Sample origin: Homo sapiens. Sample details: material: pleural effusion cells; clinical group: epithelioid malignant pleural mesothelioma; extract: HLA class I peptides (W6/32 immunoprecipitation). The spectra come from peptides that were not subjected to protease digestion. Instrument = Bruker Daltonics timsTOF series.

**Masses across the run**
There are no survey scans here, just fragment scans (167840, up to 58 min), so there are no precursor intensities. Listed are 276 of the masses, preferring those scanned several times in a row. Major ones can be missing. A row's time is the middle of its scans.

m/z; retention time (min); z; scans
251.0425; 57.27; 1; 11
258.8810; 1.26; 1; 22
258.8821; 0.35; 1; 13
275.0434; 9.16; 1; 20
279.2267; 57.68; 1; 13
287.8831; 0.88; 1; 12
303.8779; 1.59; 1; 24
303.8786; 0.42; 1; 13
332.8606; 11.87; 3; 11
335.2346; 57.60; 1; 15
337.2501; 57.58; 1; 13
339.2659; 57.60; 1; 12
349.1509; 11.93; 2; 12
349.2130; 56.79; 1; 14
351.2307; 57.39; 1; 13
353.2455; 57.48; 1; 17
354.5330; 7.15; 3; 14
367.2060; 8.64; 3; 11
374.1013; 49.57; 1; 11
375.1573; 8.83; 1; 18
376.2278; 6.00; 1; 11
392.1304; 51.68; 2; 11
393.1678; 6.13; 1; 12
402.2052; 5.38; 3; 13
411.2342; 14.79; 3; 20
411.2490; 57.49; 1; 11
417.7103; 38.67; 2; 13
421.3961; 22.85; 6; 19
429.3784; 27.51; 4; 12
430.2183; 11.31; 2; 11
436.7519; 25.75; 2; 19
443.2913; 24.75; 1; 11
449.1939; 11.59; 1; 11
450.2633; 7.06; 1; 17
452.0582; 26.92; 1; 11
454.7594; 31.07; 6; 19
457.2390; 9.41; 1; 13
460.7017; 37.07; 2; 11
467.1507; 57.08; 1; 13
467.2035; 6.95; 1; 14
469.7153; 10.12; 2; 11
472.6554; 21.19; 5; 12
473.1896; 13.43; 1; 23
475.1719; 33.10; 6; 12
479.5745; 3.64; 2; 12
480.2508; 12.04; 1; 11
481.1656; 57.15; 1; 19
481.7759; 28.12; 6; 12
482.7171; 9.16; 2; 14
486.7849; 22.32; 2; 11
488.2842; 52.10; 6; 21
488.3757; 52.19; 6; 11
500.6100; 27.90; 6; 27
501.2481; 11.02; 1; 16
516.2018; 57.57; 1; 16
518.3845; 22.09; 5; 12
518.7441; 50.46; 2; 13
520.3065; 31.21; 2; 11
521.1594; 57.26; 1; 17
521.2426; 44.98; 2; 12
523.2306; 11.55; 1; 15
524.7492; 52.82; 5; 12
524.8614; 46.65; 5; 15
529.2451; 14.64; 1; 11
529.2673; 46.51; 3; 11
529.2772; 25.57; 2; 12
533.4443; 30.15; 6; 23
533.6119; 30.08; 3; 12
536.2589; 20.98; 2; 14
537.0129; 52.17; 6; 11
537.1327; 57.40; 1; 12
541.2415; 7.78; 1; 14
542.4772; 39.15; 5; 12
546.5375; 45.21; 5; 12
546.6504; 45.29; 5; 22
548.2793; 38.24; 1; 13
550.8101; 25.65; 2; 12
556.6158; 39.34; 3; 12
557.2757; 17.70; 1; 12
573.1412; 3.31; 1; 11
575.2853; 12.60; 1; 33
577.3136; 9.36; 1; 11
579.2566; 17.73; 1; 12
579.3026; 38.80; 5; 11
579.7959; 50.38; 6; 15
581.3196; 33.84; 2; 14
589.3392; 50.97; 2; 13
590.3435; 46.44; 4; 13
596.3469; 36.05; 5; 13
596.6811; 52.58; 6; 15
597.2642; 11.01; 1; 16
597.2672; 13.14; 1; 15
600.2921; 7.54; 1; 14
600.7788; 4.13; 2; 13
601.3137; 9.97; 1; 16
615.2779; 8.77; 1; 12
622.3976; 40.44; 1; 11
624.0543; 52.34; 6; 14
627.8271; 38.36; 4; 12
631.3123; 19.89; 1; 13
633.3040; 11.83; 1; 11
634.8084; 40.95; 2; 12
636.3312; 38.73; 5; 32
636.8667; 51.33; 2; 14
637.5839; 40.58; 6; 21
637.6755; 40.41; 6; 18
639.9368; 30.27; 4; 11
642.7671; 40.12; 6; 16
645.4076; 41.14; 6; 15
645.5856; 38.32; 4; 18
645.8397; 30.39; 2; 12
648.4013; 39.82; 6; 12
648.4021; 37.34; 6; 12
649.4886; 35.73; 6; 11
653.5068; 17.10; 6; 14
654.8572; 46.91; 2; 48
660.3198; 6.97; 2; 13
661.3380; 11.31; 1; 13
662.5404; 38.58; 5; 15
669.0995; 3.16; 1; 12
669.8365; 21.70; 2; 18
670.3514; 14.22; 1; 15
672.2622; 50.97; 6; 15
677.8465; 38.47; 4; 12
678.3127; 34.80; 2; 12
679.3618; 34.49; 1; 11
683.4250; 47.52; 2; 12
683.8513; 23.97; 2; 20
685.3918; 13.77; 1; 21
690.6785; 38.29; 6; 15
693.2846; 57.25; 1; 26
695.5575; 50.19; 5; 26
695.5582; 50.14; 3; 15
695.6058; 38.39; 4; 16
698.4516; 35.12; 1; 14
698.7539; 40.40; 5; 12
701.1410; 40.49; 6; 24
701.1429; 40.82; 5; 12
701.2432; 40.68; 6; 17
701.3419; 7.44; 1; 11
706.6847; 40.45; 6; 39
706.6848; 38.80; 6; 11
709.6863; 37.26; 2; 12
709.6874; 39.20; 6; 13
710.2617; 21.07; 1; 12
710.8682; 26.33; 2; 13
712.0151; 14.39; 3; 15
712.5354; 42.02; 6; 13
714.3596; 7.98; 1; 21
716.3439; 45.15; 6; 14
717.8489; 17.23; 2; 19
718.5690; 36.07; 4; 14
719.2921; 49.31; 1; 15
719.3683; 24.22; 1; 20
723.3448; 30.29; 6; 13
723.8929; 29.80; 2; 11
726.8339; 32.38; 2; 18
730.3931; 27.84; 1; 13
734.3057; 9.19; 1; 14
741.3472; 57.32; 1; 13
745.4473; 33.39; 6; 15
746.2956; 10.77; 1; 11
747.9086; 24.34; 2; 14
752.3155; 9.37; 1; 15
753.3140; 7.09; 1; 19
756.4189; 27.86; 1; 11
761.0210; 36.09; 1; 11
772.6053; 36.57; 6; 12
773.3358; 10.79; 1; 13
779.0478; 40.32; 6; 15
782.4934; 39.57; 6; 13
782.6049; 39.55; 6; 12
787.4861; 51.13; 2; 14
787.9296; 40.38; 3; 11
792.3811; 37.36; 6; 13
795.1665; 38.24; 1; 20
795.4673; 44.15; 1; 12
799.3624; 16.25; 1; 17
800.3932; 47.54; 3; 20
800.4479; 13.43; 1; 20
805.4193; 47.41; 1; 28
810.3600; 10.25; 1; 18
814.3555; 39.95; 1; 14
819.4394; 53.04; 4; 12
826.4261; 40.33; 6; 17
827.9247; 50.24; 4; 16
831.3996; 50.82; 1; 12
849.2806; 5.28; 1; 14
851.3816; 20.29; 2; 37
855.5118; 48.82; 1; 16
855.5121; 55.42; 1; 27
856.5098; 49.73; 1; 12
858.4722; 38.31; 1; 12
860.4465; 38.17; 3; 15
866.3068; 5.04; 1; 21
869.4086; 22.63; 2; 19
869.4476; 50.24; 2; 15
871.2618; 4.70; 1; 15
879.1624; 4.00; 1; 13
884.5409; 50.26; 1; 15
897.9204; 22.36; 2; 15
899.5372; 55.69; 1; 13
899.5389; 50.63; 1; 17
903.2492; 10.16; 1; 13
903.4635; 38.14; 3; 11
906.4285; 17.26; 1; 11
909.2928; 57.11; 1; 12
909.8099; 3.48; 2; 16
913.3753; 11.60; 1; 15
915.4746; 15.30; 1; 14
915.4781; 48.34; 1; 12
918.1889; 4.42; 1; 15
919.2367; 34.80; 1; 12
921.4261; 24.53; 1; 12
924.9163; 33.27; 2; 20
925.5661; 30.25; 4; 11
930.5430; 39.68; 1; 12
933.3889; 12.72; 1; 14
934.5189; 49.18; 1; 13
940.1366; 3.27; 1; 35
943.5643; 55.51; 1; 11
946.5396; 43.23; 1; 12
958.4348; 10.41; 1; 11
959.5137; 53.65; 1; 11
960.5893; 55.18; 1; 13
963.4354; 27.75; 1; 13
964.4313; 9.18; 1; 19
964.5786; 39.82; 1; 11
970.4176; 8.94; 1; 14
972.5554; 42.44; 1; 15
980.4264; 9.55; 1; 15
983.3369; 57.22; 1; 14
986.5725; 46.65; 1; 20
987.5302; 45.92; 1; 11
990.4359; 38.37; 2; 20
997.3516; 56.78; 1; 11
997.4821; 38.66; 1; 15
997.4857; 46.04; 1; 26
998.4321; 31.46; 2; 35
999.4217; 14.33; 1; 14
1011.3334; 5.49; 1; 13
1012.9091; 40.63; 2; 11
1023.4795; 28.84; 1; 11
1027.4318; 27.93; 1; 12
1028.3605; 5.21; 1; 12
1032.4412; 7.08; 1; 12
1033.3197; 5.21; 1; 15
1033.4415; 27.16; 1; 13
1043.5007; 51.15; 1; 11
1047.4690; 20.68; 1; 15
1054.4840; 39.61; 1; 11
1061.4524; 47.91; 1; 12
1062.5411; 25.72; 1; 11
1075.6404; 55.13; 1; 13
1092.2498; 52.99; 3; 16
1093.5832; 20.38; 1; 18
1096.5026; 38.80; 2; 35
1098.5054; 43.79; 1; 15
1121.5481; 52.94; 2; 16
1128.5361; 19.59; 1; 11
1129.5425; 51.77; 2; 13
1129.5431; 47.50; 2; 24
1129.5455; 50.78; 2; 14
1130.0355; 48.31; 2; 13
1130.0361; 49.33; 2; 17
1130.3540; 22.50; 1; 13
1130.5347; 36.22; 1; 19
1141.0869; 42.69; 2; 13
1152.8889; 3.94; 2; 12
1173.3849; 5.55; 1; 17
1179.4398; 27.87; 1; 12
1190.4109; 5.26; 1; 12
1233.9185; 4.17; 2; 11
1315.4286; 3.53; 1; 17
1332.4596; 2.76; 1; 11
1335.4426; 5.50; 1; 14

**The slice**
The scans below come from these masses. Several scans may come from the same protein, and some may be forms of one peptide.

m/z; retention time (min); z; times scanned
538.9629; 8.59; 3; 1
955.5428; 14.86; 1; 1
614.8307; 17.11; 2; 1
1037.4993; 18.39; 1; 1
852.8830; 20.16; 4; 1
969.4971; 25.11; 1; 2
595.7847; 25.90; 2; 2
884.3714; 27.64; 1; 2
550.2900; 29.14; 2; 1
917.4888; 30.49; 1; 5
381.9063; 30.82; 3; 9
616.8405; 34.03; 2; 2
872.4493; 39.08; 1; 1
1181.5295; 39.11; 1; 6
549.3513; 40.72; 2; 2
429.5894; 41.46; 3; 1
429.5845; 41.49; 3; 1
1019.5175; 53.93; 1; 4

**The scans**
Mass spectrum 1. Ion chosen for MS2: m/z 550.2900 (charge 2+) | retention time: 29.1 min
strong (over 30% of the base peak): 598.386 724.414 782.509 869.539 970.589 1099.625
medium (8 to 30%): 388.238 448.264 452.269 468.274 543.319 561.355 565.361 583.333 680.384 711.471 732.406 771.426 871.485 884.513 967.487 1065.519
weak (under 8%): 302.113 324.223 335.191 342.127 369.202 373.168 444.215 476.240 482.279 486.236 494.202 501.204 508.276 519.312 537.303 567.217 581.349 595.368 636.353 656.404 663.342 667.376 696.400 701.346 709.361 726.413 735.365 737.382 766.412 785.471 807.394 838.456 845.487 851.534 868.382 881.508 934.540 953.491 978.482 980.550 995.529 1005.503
Matched peaks: 335.19: y3; 448.26: y4; 561.36: y5; 724.41: y6; 871.49: y7; 953.49: b8
Candidate peptides: {"NNFYILTSK": 0.90}

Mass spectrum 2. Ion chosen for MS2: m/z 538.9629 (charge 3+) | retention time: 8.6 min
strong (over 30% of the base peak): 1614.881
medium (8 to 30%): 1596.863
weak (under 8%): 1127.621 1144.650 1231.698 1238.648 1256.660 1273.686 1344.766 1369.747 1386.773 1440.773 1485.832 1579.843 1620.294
Matched peaks: 1144.65: y9; 1273.69: y10; 1386.77: y11; 1485.83: y12; 1440.77: b12; 1127.62: y9-17; 1256.66: y10-17; 1369.75: y11-17; 1614.88: precursor
Candidate peptides: {"EVIEESRAERIKR": 0.90}

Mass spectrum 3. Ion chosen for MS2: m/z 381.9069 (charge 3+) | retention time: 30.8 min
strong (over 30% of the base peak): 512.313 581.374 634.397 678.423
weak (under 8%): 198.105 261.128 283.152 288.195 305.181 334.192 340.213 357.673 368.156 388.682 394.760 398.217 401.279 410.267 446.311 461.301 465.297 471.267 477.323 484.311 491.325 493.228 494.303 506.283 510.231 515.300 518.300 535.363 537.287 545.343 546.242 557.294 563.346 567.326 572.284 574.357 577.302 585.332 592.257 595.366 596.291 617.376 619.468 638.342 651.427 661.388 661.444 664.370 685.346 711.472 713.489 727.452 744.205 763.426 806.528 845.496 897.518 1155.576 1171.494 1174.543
Matched peaks: 288.20: y2; 563.35: y4; 634.40: y5; 494.30: y8^2; 581.37: b5; 545.34: y4-18; 617.38: y5-17
Candidate peptides: {"RQKPAKFLR": 0.55, "IQKLPYIGVL": 0.10, "none of these": 0.35}

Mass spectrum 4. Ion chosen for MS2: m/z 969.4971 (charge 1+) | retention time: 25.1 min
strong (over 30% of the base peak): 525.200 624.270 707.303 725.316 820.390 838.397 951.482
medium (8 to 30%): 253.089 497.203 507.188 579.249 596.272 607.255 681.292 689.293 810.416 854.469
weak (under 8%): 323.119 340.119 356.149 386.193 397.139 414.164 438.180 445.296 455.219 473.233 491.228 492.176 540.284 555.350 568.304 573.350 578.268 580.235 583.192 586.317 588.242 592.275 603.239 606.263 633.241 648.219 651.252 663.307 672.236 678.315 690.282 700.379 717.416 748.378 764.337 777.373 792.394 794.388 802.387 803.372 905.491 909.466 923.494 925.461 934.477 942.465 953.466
Matched peaks: 445.30: y4; 573.35: y5; 717.42: y7; 854.47: y8; 253.09: b2; 340.12: b3; 397.14: b4; 525.20: b5; 624.27: b6; 725.32: b7; 838.40: b8; 555.35: y5-18; 700.38: y7-17; 507.19: b5-18; 606.26: b6-18; 607.26: b6-17; 707.30: b7-18; 820.39: b8-18; 497.20: a5; 596.27: a6; 951.48: precursor-18; 386.19: internal-GQVT
Candidate peptides: {"DHSGQVTIL": 0.99}

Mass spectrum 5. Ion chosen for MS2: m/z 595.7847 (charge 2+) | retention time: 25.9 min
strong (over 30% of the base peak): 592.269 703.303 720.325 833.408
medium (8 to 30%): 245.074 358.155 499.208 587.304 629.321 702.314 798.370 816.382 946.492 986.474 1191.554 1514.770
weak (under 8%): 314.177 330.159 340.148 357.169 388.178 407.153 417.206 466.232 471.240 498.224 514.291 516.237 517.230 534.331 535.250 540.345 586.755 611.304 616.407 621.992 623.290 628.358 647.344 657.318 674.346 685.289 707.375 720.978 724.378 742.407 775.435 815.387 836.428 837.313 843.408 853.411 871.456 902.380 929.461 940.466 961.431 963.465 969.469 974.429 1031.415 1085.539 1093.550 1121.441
Matched peaks: 407.15: y3; 535.25: y4; 592.27: y5; 720.33: y6; 833.41: y7; 417.21: y7^2; 946.49: y8; 245.07: b2; 358.16: b3; 471.24: b4; 871.46: b8; 986.47: b9; 517.23: y4-18; 702.31: y6-18; 703.30: y6-17; 815.39: y7-18; 816.38: y7-17; 929.46: y8-17; 340.15: b3-18; 330.16: a3; 314.18: internal-QGK; 388.18: internal-GKSD
Candidate peptides: {"DEILQGKSDW": 0.99}

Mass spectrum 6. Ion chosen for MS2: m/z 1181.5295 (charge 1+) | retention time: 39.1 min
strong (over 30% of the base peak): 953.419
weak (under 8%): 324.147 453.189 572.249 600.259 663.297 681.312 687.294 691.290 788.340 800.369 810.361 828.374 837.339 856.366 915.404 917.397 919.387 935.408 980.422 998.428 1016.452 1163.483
Matched peaks: 856.37: y7; 953.42: y8; 681.31: b6; 828.37: b7; 915.40: b8; 1016.45: b9; 935.41: y8-18; 663.30: b6-18; 810.36: b7-18; 800.37: a7; 453.19: internal-PPEE; 600.26: internal-PPEEF; 687.29: internal-PPEEFS; 691.29: internal-PEEFST
Candidate peptides: {"EVPPEEFSTF": 0.99}

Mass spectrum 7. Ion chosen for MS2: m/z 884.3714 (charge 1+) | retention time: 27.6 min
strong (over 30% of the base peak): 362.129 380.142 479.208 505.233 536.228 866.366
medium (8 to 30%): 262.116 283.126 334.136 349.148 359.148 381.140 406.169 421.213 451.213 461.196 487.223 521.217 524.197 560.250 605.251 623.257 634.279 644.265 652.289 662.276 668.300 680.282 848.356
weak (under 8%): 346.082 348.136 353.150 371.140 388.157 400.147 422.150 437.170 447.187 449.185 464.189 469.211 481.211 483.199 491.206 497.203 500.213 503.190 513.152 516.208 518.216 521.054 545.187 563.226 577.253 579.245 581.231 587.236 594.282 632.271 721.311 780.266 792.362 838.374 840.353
Matched peaks: 262.12: y2; 349.15: y3; 406.17: y4; 505.23: y5; 668.30: y6; 380.14: b3; 479.21: b4; 536.23: b5; 623.26: b6; 680.28: b7; 388.16: y4-18; 487.22: y5-18; 461.20: b4-18; 518.22: b5-18; 605.25: b6-18; 662.28: b7-18; 451.21: a4; 652.29: a7; 866.37: precursor-18
Candidate peptides: {"DTYVGSGW": 0.99}

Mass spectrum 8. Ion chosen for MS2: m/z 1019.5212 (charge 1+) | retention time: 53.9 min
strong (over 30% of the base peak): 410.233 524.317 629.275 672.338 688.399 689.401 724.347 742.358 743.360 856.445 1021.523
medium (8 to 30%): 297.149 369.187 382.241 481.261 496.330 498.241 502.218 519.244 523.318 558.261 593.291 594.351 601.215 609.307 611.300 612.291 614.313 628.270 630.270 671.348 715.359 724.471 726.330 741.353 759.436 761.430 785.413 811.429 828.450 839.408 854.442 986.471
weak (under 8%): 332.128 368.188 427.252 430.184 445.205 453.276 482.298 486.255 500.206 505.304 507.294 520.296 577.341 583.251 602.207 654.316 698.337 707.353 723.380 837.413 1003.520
Matched peaks: 688.40: y6; 759.44: y7; 332.13: b3; 500.21: b5; 628.27: b6; 741.35: b7; 854.44: b8; 837.41: b8-17
Candidate peptides: {"MEAPAQLLF": 0.85, "none of these": 0.15}

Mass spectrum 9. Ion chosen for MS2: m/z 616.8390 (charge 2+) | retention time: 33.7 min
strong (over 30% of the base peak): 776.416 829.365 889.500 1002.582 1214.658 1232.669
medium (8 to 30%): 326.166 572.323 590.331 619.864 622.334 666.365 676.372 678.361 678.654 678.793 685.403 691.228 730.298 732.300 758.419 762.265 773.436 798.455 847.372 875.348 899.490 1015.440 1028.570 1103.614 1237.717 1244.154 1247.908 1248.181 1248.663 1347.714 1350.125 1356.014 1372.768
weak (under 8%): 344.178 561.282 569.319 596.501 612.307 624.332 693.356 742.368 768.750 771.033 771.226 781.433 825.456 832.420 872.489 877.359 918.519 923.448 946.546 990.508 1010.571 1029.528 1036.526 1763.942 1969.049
Matched peaks: 590.33: y4; 776.42: y5; 889.50: y6; 1002.58: y7; 1103.61: y8; 344.18: b3; 1028.57: b8; 572.32: y4-18; 758.42: y5-18; 872.49: y6-17; 326.17: b3-18; 781.43: b6-18; 1010.57: b8-18; 1232.67: precursor
Candidate peptides: {"ETIIWRTKW": 0.99}

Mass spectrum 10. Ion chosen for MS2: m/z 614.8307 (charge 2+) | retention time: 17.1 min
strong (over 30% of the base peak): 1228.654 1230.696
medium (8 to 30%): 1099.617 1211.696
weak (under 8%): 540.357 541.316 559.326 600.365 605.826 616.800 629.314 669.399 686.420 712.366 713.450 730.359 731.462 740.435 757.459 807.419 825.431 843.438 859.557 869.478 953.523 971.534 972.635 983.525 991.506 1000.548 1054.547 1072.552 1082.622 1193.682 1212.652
Matched peaks: 757.46: y6; 1000.55: y8; 1099.62: y9; 1054.55: b9; 540.36: y4-17; 669.40: y5-17; 740.44: y6-17; 869.48: y7-17; 983.53: y8-17; 605.83: precursor-18^2; 1228.65: precursor
Candidate peptides: {"EVNEAELLRR": 0.99}

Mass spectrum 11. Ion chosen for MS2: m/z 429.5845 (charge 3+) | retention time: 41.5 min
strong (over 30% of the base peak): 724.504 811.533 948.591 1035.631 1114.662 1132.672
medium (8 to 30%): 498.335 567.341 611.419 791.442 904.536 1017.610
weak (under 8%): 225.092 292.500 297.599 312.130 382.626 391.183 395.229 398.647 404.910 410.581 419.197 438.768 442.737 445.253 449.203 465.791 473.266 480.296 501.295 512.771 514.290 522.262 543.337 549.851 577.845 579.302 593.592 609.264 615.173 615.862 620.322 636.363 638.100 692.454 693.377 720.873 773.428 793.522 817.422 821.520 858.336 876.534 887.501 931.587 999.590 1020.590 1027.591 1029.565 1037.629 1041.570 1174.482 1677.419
Matched peaks: 498.34: y4; 611.42: y5; 724.50: y6; 811.53: y7; 948.59: y8; 1035.63: y9; 1132.67: y10; 410.58: y11^3; 473.27: b9^2; 793.52: y7-18; 465.79: y8-18^2; 1017.61: y9-18; 1114.66: y10-18; 1041.57: b10-17; 225.09: internal-SH; 312.13: internal-SHS; 419.20: internal-PPSH; 522.26: internal-PSHSL
Candidate peptides: {"GPPSHSLLRLPL": 0.98}

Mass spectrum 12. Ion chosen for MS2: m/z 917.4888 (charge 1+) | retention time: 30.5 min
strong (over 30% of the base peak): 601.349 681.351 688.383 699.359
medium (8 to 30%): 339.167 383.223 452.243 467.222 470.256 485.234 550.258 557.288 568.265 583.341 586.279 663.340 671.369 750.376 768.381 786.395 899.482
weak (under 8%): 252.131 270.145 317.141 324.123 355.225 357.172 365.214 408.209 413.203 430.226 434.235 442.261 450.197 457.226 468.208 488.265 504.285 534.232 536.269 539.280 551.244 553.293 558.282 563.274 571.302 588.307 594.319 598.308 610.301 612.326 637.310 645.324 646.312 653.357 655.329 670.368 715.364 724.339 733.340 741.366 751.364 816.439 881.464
Matched peaks: 601.35: y6; 688.38: y7; 816.44: y8; 317.14: b3; 485.23: b5; 586.28: b6; 699.36: b7; 786.40: b8; 583.34: y6-18; 670.37: y7-18; 467.22: b5-18; 468.21: b5-17; 568.27: b6-18; 681.35: b7-18; 768.38: b8-18; 558.28: a6; 671.37: a7; 899.48: precursor-18; 252.13: internal-PAT-18; 270.15: internal-PAT; 357.17: internal-SPAT; 383.22: internal-PATL; 470.26: internal-PATLS
Candidate peptides: {"TQSPATLSL": 0.99}

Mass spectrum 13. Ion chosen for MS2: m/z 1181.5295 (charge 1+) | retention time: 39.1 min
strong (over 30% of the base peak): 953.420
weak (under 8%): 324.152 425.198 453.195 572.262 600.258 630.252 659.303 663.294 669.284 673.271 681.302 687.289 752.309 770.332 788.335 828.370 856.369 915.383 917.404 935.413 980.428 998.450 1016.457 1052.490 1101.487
Same precursor as scan 6 and at about the same time. Recurring here: scan 6's b6, b7, b8, b9, y7 and y8.
Matched peaks: 856.37: y7; 953.42: y8; 1052.49: y9; 681.30: b6; 828.37: b7; 915.38: b8; 1016.46: b9; 935.41: y8-18; 663.29: b6-18; 998.45: b9-18; 324.15: internal-PPE; 453.20: internal-PPEE; 600.26: internal-PPEEF; 687.29: internal-PPEEFS
Candidate peptides: {"EVPPEEFSTF": 0.99}

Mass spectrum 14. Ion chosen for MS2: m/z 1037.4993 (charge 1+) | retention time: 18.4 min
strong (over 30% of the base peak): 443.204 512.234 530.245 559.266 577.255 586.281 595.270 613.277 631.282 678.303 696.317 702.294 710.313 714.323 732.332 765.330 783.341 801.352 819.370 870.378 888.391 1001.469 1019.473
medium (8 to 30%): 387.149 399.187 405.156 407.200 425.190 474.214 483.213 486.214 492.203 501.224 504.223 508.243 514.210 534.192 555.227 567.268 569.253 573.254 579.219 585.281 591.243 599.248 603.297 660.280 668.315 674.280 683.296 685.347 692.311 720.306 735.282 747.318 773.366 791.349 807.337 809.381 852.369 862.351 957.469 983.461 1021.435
Matched peaks: 407.20: y4; 508.24: y5; 595.27: y6; 710.31: y7; 809.38: y8; 443.20: b4; 530.25: b5; 631.28: b6; 732.33: b7; 819.37: b8; 577.26: y6-18; 692.31: y7-18; 791.35: y8-18; 512.23: b5-18; 613.28: b6-18; 714.32: b7-18; 801.35: b8-18; 888.39: b9-18; 603.30: a6; 1019.47: precursor-18; 405.16: internal-DSTT
Candidate peptides: {"EVVDSTTSSL": 0.99}

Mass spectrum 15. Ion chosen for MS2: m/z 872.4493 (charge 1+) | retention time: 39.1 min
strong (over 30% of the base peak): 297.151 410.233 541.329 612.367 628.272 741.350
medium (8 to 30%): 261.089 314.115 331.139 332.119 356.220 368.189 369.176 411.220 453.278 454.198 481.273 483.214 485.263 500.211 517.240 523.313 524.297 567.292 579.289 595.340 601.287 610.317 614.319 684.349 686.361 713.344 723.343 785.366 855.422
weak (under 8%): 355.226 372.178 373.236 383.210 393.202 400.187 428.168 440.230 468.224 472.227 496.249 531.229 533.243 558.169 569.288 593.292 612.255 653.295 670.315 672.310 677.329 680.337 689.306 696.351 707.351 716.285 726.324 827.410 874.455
Against scan 8, the neutral mass is about 147.07 Da lighter. Shared peaks include scan 8's b3, b5, b6 and b7. Moved by the same mass: that scan's y6 to 541.33 (y5 here), y7 to 612.37 (y6 here).
Matched peaks: 373.24: y3; 541.33: y5; 612.37: y6; 261.09: b2; 332.12: b3; 500.21: b5; 628.27: b6; 741.35: b7; 355.23: y3-18; 524.30: y5-17; 595.34: y6-17; 723.34: b7-18; 855.42: precursor-17; 297.15: internal-PAQ; 368.19: internal-APAQ; 369.18: internal-EAPA; 410.23: internal-PAQL
Candidate peptides: {"MEAPAQLL": 0.99}

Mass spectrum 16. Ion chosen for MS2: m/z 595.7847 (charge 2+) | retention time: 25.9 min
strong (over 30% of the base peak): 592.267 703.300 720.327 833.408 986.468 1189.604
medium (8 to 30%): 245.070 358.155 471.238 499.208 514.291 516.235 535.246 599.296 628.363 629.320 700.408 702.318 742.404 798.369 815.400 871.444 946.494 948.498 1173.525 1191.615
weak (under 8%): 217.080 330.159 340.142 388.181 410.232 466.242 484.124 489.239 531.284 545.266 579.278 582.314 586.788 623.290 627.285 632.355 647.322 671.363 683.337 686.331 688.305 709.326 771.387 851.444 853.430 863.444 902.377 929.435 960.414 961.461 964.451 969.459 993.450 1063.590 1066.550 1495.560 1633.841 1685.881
The same precursor as scan 5 and at about the same time. The peaks in common include scan 5's b4, b8, b9, y4, y5, y6, y7 and y8.
Matched peaks: 535.25: y4; 592.27: y5; 720.33: y6; 833.41: y7; 946.49: y8; 245.07: b2; 358.16: b3; 471.24: b4; 599.30: b5; 871.44: b8; 986.47: b9; 702.32: y6-18; 703.30: y6-17; 815.40: y7-18; 340.14: b3-18; 853.43: b8-18; 969.46: b9-17; 217.08: a2; 330.16: a3; 586.79: precursor-18^2; 388.18: internal-GKSD
Candidate peptides: {"DEILQGKSDW": 0.99}

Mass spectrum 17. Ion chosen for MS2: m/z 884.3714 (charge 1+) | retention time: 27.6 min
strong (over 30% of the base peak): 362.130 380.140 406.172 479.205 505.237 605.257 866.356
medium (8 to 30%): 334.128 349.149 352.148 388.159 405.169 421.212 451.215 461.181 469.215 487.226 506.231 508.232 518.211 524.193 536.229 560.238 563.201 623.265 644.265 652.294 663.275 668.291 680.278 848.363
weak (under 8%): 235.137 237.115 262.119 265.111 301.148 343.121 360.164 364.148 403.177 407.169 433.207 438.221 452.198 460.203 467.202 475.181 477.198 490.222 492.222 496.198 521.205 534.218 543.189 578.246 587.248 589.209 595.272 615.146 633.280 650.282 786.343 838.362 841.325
Same precursor as scan 7 and at about the same time. Recurring here: that scan's b5, b6, b7, y2, y3, y4, y5 and y6.
Matched peaks: 262.12: y2; 349.15: y3; 406.17: y4; 505.24: y5; 668.29: y6; 380.14: b3; 479.21: b4; 536.23: b5; 623.27: b6; 680.28: b7; 388.16: y4-18; 487.23: y5-18; 650.28: y6-18; 461.18: b4-18; 518.21: b5-18; 605.26: b6-18; 352.15: a3; 451.22: a4; 508.23: a5; 595.27: a6; 652.29: a7; 866.36: precursor-18; 265.11: internal-TY; 301.15: internal-VGSG; 407.17: y4 isotope
Candidate peptides: {"DTYVGSGW": 0.99}

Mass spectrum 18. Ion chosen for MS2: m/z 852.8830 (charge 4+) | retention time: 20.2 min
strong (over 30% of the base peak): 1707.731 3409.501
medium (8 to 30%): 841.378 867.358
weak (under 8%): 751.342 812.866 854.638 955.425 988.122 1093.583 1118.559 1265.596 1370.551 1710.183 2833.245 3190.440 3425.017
Matched peaks: no assignments
Candidate peptides: not identified

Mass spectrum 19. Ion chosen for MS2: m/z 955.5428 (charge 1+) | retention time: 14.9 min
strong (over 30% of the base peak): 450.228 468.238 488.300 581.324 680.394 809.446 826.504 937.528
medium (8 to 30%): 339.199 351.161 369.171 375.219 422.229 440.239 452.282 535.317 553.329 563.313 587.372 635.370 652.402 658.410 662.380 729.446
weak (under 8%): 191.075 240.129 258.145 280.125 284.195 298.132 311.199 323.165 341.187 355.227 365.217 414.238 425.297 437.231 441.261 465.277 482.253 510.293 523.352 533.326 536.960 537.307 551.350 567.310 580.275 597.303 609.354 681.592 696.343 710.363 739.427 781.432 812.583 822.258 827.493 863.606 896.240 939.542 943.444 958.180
Matched peaks: 375.22: y3; 488.30: y4; 587.37: y5; 658.41: y6; 729.45: y7; 826.50: y8; 298.13: b3; 369.17: b4; 468.24: b5; 581.32: b6; 680.39: b7; 809.45: b8; 258.15: y2-18; 351.16: b4-18; 450.23: b5-18; 563.31: b6-18; 662.38: b7-18; 553.33: a6; 652.40: a7; 781.43: a8; 937.53: precursor-18; 240.13: internal-PAA; 284.20: internal-AVI; 339.20: internal-PAAV; 355.23: internal-AAVI; 441.26: internal-VIVE; 452.28: internal-PAAVI; 551.35: internal-PAAVIV
Candidate peptides: {"EPAAVIVEK": 0.99}

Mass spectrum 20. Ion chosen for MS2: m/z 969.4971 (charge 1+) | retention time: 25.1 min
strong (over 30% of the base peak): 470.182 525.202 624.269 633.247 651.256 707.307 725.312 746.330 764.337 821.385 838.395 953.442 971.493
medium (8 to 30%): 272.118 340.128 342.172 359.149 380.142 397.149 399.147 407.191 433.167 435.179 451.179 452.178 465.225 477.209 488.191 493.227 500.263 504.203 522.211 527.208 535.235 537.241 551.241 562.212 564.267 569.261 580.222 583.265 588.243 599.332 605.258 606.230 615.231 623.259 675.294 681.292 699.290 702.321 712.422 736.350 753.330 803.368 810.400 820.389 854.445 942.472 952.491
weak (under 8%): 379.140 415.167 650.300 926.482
The same precursor as scan 4 and at about the same time. The peaks in common include that scan's b3, b4, b5, b6, b7 and b8.
Matched peaks: 854.45: y8; 340.13: b3; 397.15: b4; 525.20: b5; 624.27: b6; 725.31: b7; 838.40: b8; 379.14: b4-18; 707.31: b7-18; 820.39: b8-18; 821.39: b8-17; 810.40: a8; 952.49: precursor-17
Candidate peptides: {"DHSGQVTIL": 0.99}

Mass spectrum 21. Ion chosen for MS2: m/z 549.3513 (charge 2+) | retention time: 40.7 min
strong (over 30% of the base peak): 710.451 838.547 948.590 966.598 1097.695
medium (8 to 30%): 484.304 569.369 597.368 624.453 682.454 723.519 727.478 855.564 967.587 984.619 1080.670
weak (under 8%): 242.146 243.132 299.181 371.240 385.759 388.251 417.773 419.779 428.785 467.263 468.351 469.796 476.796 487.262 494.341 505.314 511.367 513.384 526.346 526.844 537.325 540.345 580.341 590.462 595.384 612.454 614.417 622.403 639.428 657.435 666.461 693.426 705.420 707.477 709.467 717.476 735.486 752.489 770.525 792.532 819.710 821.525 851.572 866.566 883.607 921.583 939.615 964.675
Matched peaks: 388.25: y3; 614.42: y5; 770.53: y6; 385.76: y6^2; 883.61: y7; 597.37: b5; 299.18: b5^2; 710.45: b6; 838.55: b7; 419.78: b7^2; 966.60: b8; 242.15: y2-18; 243.13: y2-17; 484.30: y4-17; 866.57: y7-17; 467.26: b4-17; 580.34: b5-17; 693.43: b6-17; 821.53: b7-17; 948.59: b8-18; 569.37: a5; 682.45: a6; 540.35: precursor-18^2; 1097.70: precursor; 511.37: internal-RLIK; 967.59: b8 isotope
Candidate peptides: {"DVIRLIKQI": 0.99}

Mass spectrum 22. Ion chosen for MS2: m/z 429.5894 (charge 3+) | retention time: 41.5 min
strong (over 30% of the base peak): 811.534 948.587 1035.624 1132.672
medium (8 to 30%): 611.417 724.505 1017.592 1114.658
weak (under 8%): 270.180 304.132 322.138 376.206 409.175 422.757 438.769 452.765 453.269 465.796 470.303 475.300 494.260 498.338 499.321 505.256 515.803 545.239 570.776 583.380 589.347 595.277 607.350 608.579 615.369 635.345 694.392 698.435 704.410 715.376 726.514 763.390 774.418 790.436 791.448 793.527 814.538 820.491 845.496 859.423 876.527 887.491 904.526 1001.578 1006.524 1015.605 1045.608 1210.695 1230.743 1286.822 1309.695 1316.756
Same precursor as scan 11 and at about the same time. Shared peaks include scan 11's y4, y5, y6, y7, y8, y9 and y10.
Matched peaks: 498.34: y4; 611.42: y5; 724.51: y6; 811.53: y7; 948.59: y8; 1035.62: y9; 1132.67: y10; 615.37: y11^2; 793.53: y7-18; 465.80: y8-18^2; 1114.66: y10-18; 545.24: b6-18; 409.18: internal-PSHS; 470.30: internal-SLLR; 635.35: internal-PSHSLL
Candidate peptides: {"GPPSHSLLRLPL": 0.99}

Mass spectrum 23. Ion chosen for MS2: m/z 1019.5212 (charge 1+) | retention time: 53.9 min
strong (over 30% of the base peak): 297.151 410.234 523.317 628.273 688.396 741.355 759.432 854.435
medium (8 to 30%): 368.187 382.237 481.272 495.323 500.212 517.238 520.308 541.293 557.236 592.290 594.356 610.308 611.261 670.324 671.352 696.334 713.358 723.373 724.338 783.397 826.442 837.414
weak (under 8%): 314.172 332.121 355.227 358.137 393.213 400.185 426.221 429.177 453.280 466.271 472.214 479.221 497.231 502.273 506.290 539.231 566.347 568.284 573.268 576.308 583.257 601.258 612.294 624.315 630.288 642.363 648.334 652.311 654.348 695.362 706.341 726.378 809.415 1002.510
Same precursor as scan 8 and at about the same time. Recurring here: scan 8's b3, b5, b6, b7, b8, y6 and y7.
Matched peaks: 520.31: y4; 688.40: y6; 759.43: y7; 332.12: b3; 429.18: b4; 500.21: b5; 628.27: b6; 741.36: b7; 854.44: b8; 837.41: b8-17; 472.21: a5; 713.36: a7; 826.44: a8; 297.15: internal-PAQ; 355.23: internal-QLL; 368.19: internal-APAQ; 410.23: internal-PAQL; 523.32: internal-PAQLL
Candidate peptides: {"MEAPAQLLF": 0.98}

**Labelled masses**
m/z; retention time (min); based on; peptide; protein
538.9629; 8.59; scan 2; EVIEESRAERIKR; CAVIN1
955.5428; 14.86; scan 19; EPAAVIVEK; PAPOLG
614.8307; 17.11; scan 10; EVNEAELLRR; CAVIN1
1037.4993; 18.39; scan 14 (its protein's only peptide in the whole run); EVVDSTTSSL; GRM2 (rests on one peptide)
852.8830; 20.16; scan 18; unassigned; -
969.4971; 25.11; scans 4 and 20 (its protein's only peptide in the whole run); DHSGQVTIL; WDFY2 (rests on one peptide)
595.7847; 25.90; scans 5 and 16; DEILQGKSDW; PAPOLG
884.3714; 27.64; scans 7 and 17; DTYVGSGW; FKBP10
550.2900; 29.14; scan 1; NNFYILTSK; STK17B
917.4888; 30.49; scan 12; TQSPATLSL; IGKV3D-11 (or a close relative)
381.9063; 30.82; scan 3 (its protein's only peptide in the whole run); RQKPAKFLR (uncertain); DNHD1, if the peptide is right (rests on one peptide)
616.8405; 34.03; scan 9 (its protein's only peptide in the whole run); ETIIWRTKW; TXLNG (rests on one peptide)
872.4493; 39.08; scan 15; MEAPAQLL; IGKV3D-11 (or a close relative)
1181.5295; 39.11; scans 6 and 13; EVPPEEFSTF; FKBP10
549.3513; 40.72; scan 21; DVIRLIKQI; STK17B
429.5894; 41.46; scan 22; GPPSHSLLRLPL; FKBP10
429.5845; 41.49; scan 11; GPPSHSLLRLPL; FKBP10
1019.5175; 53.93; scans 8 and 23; MEAPAQLLF; IGKV3D-11 (or a close relative)

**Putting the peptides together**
- Scans 1 and 21: 2 peptides of Serine/threonine-protein kinase 17B (STK17B, O94768). These scans cover residues 29-37 and 134-142 of its 372 residues.
- Scans 2 and 10: 2 peptides of Caveolae-associated protein 1 (CAVIN1, Q6NZI2). These scans cover residues 139-148 and 211-223 of its 390 residues.
- Scans 5, 16 and 19: 2 peptides of Poly(A) polymerase gamma (PAPOLG, Q9BWT3). These scans cover residues 348-357 and 564-572 of its 736 residues.
- Scans 6, 7, 11, 13, 17 and 22: 3 peptides of Peptidyl-prolyl cis-trans isomerase FKBP10 (FKBP10, Q96AY3). These scans cover residues 5-16, 202-209 and 516-525 of its 582 residues.
- Scans 8, 12, 15 and 23: 3 peptides of Immunoglobulin kappa variable 3D-11 (IGKV3D-11, A0A0A0MRZ8). These scans cover residues 1-9 and 25-33 of its 115 residues. Each could also come from a close relative.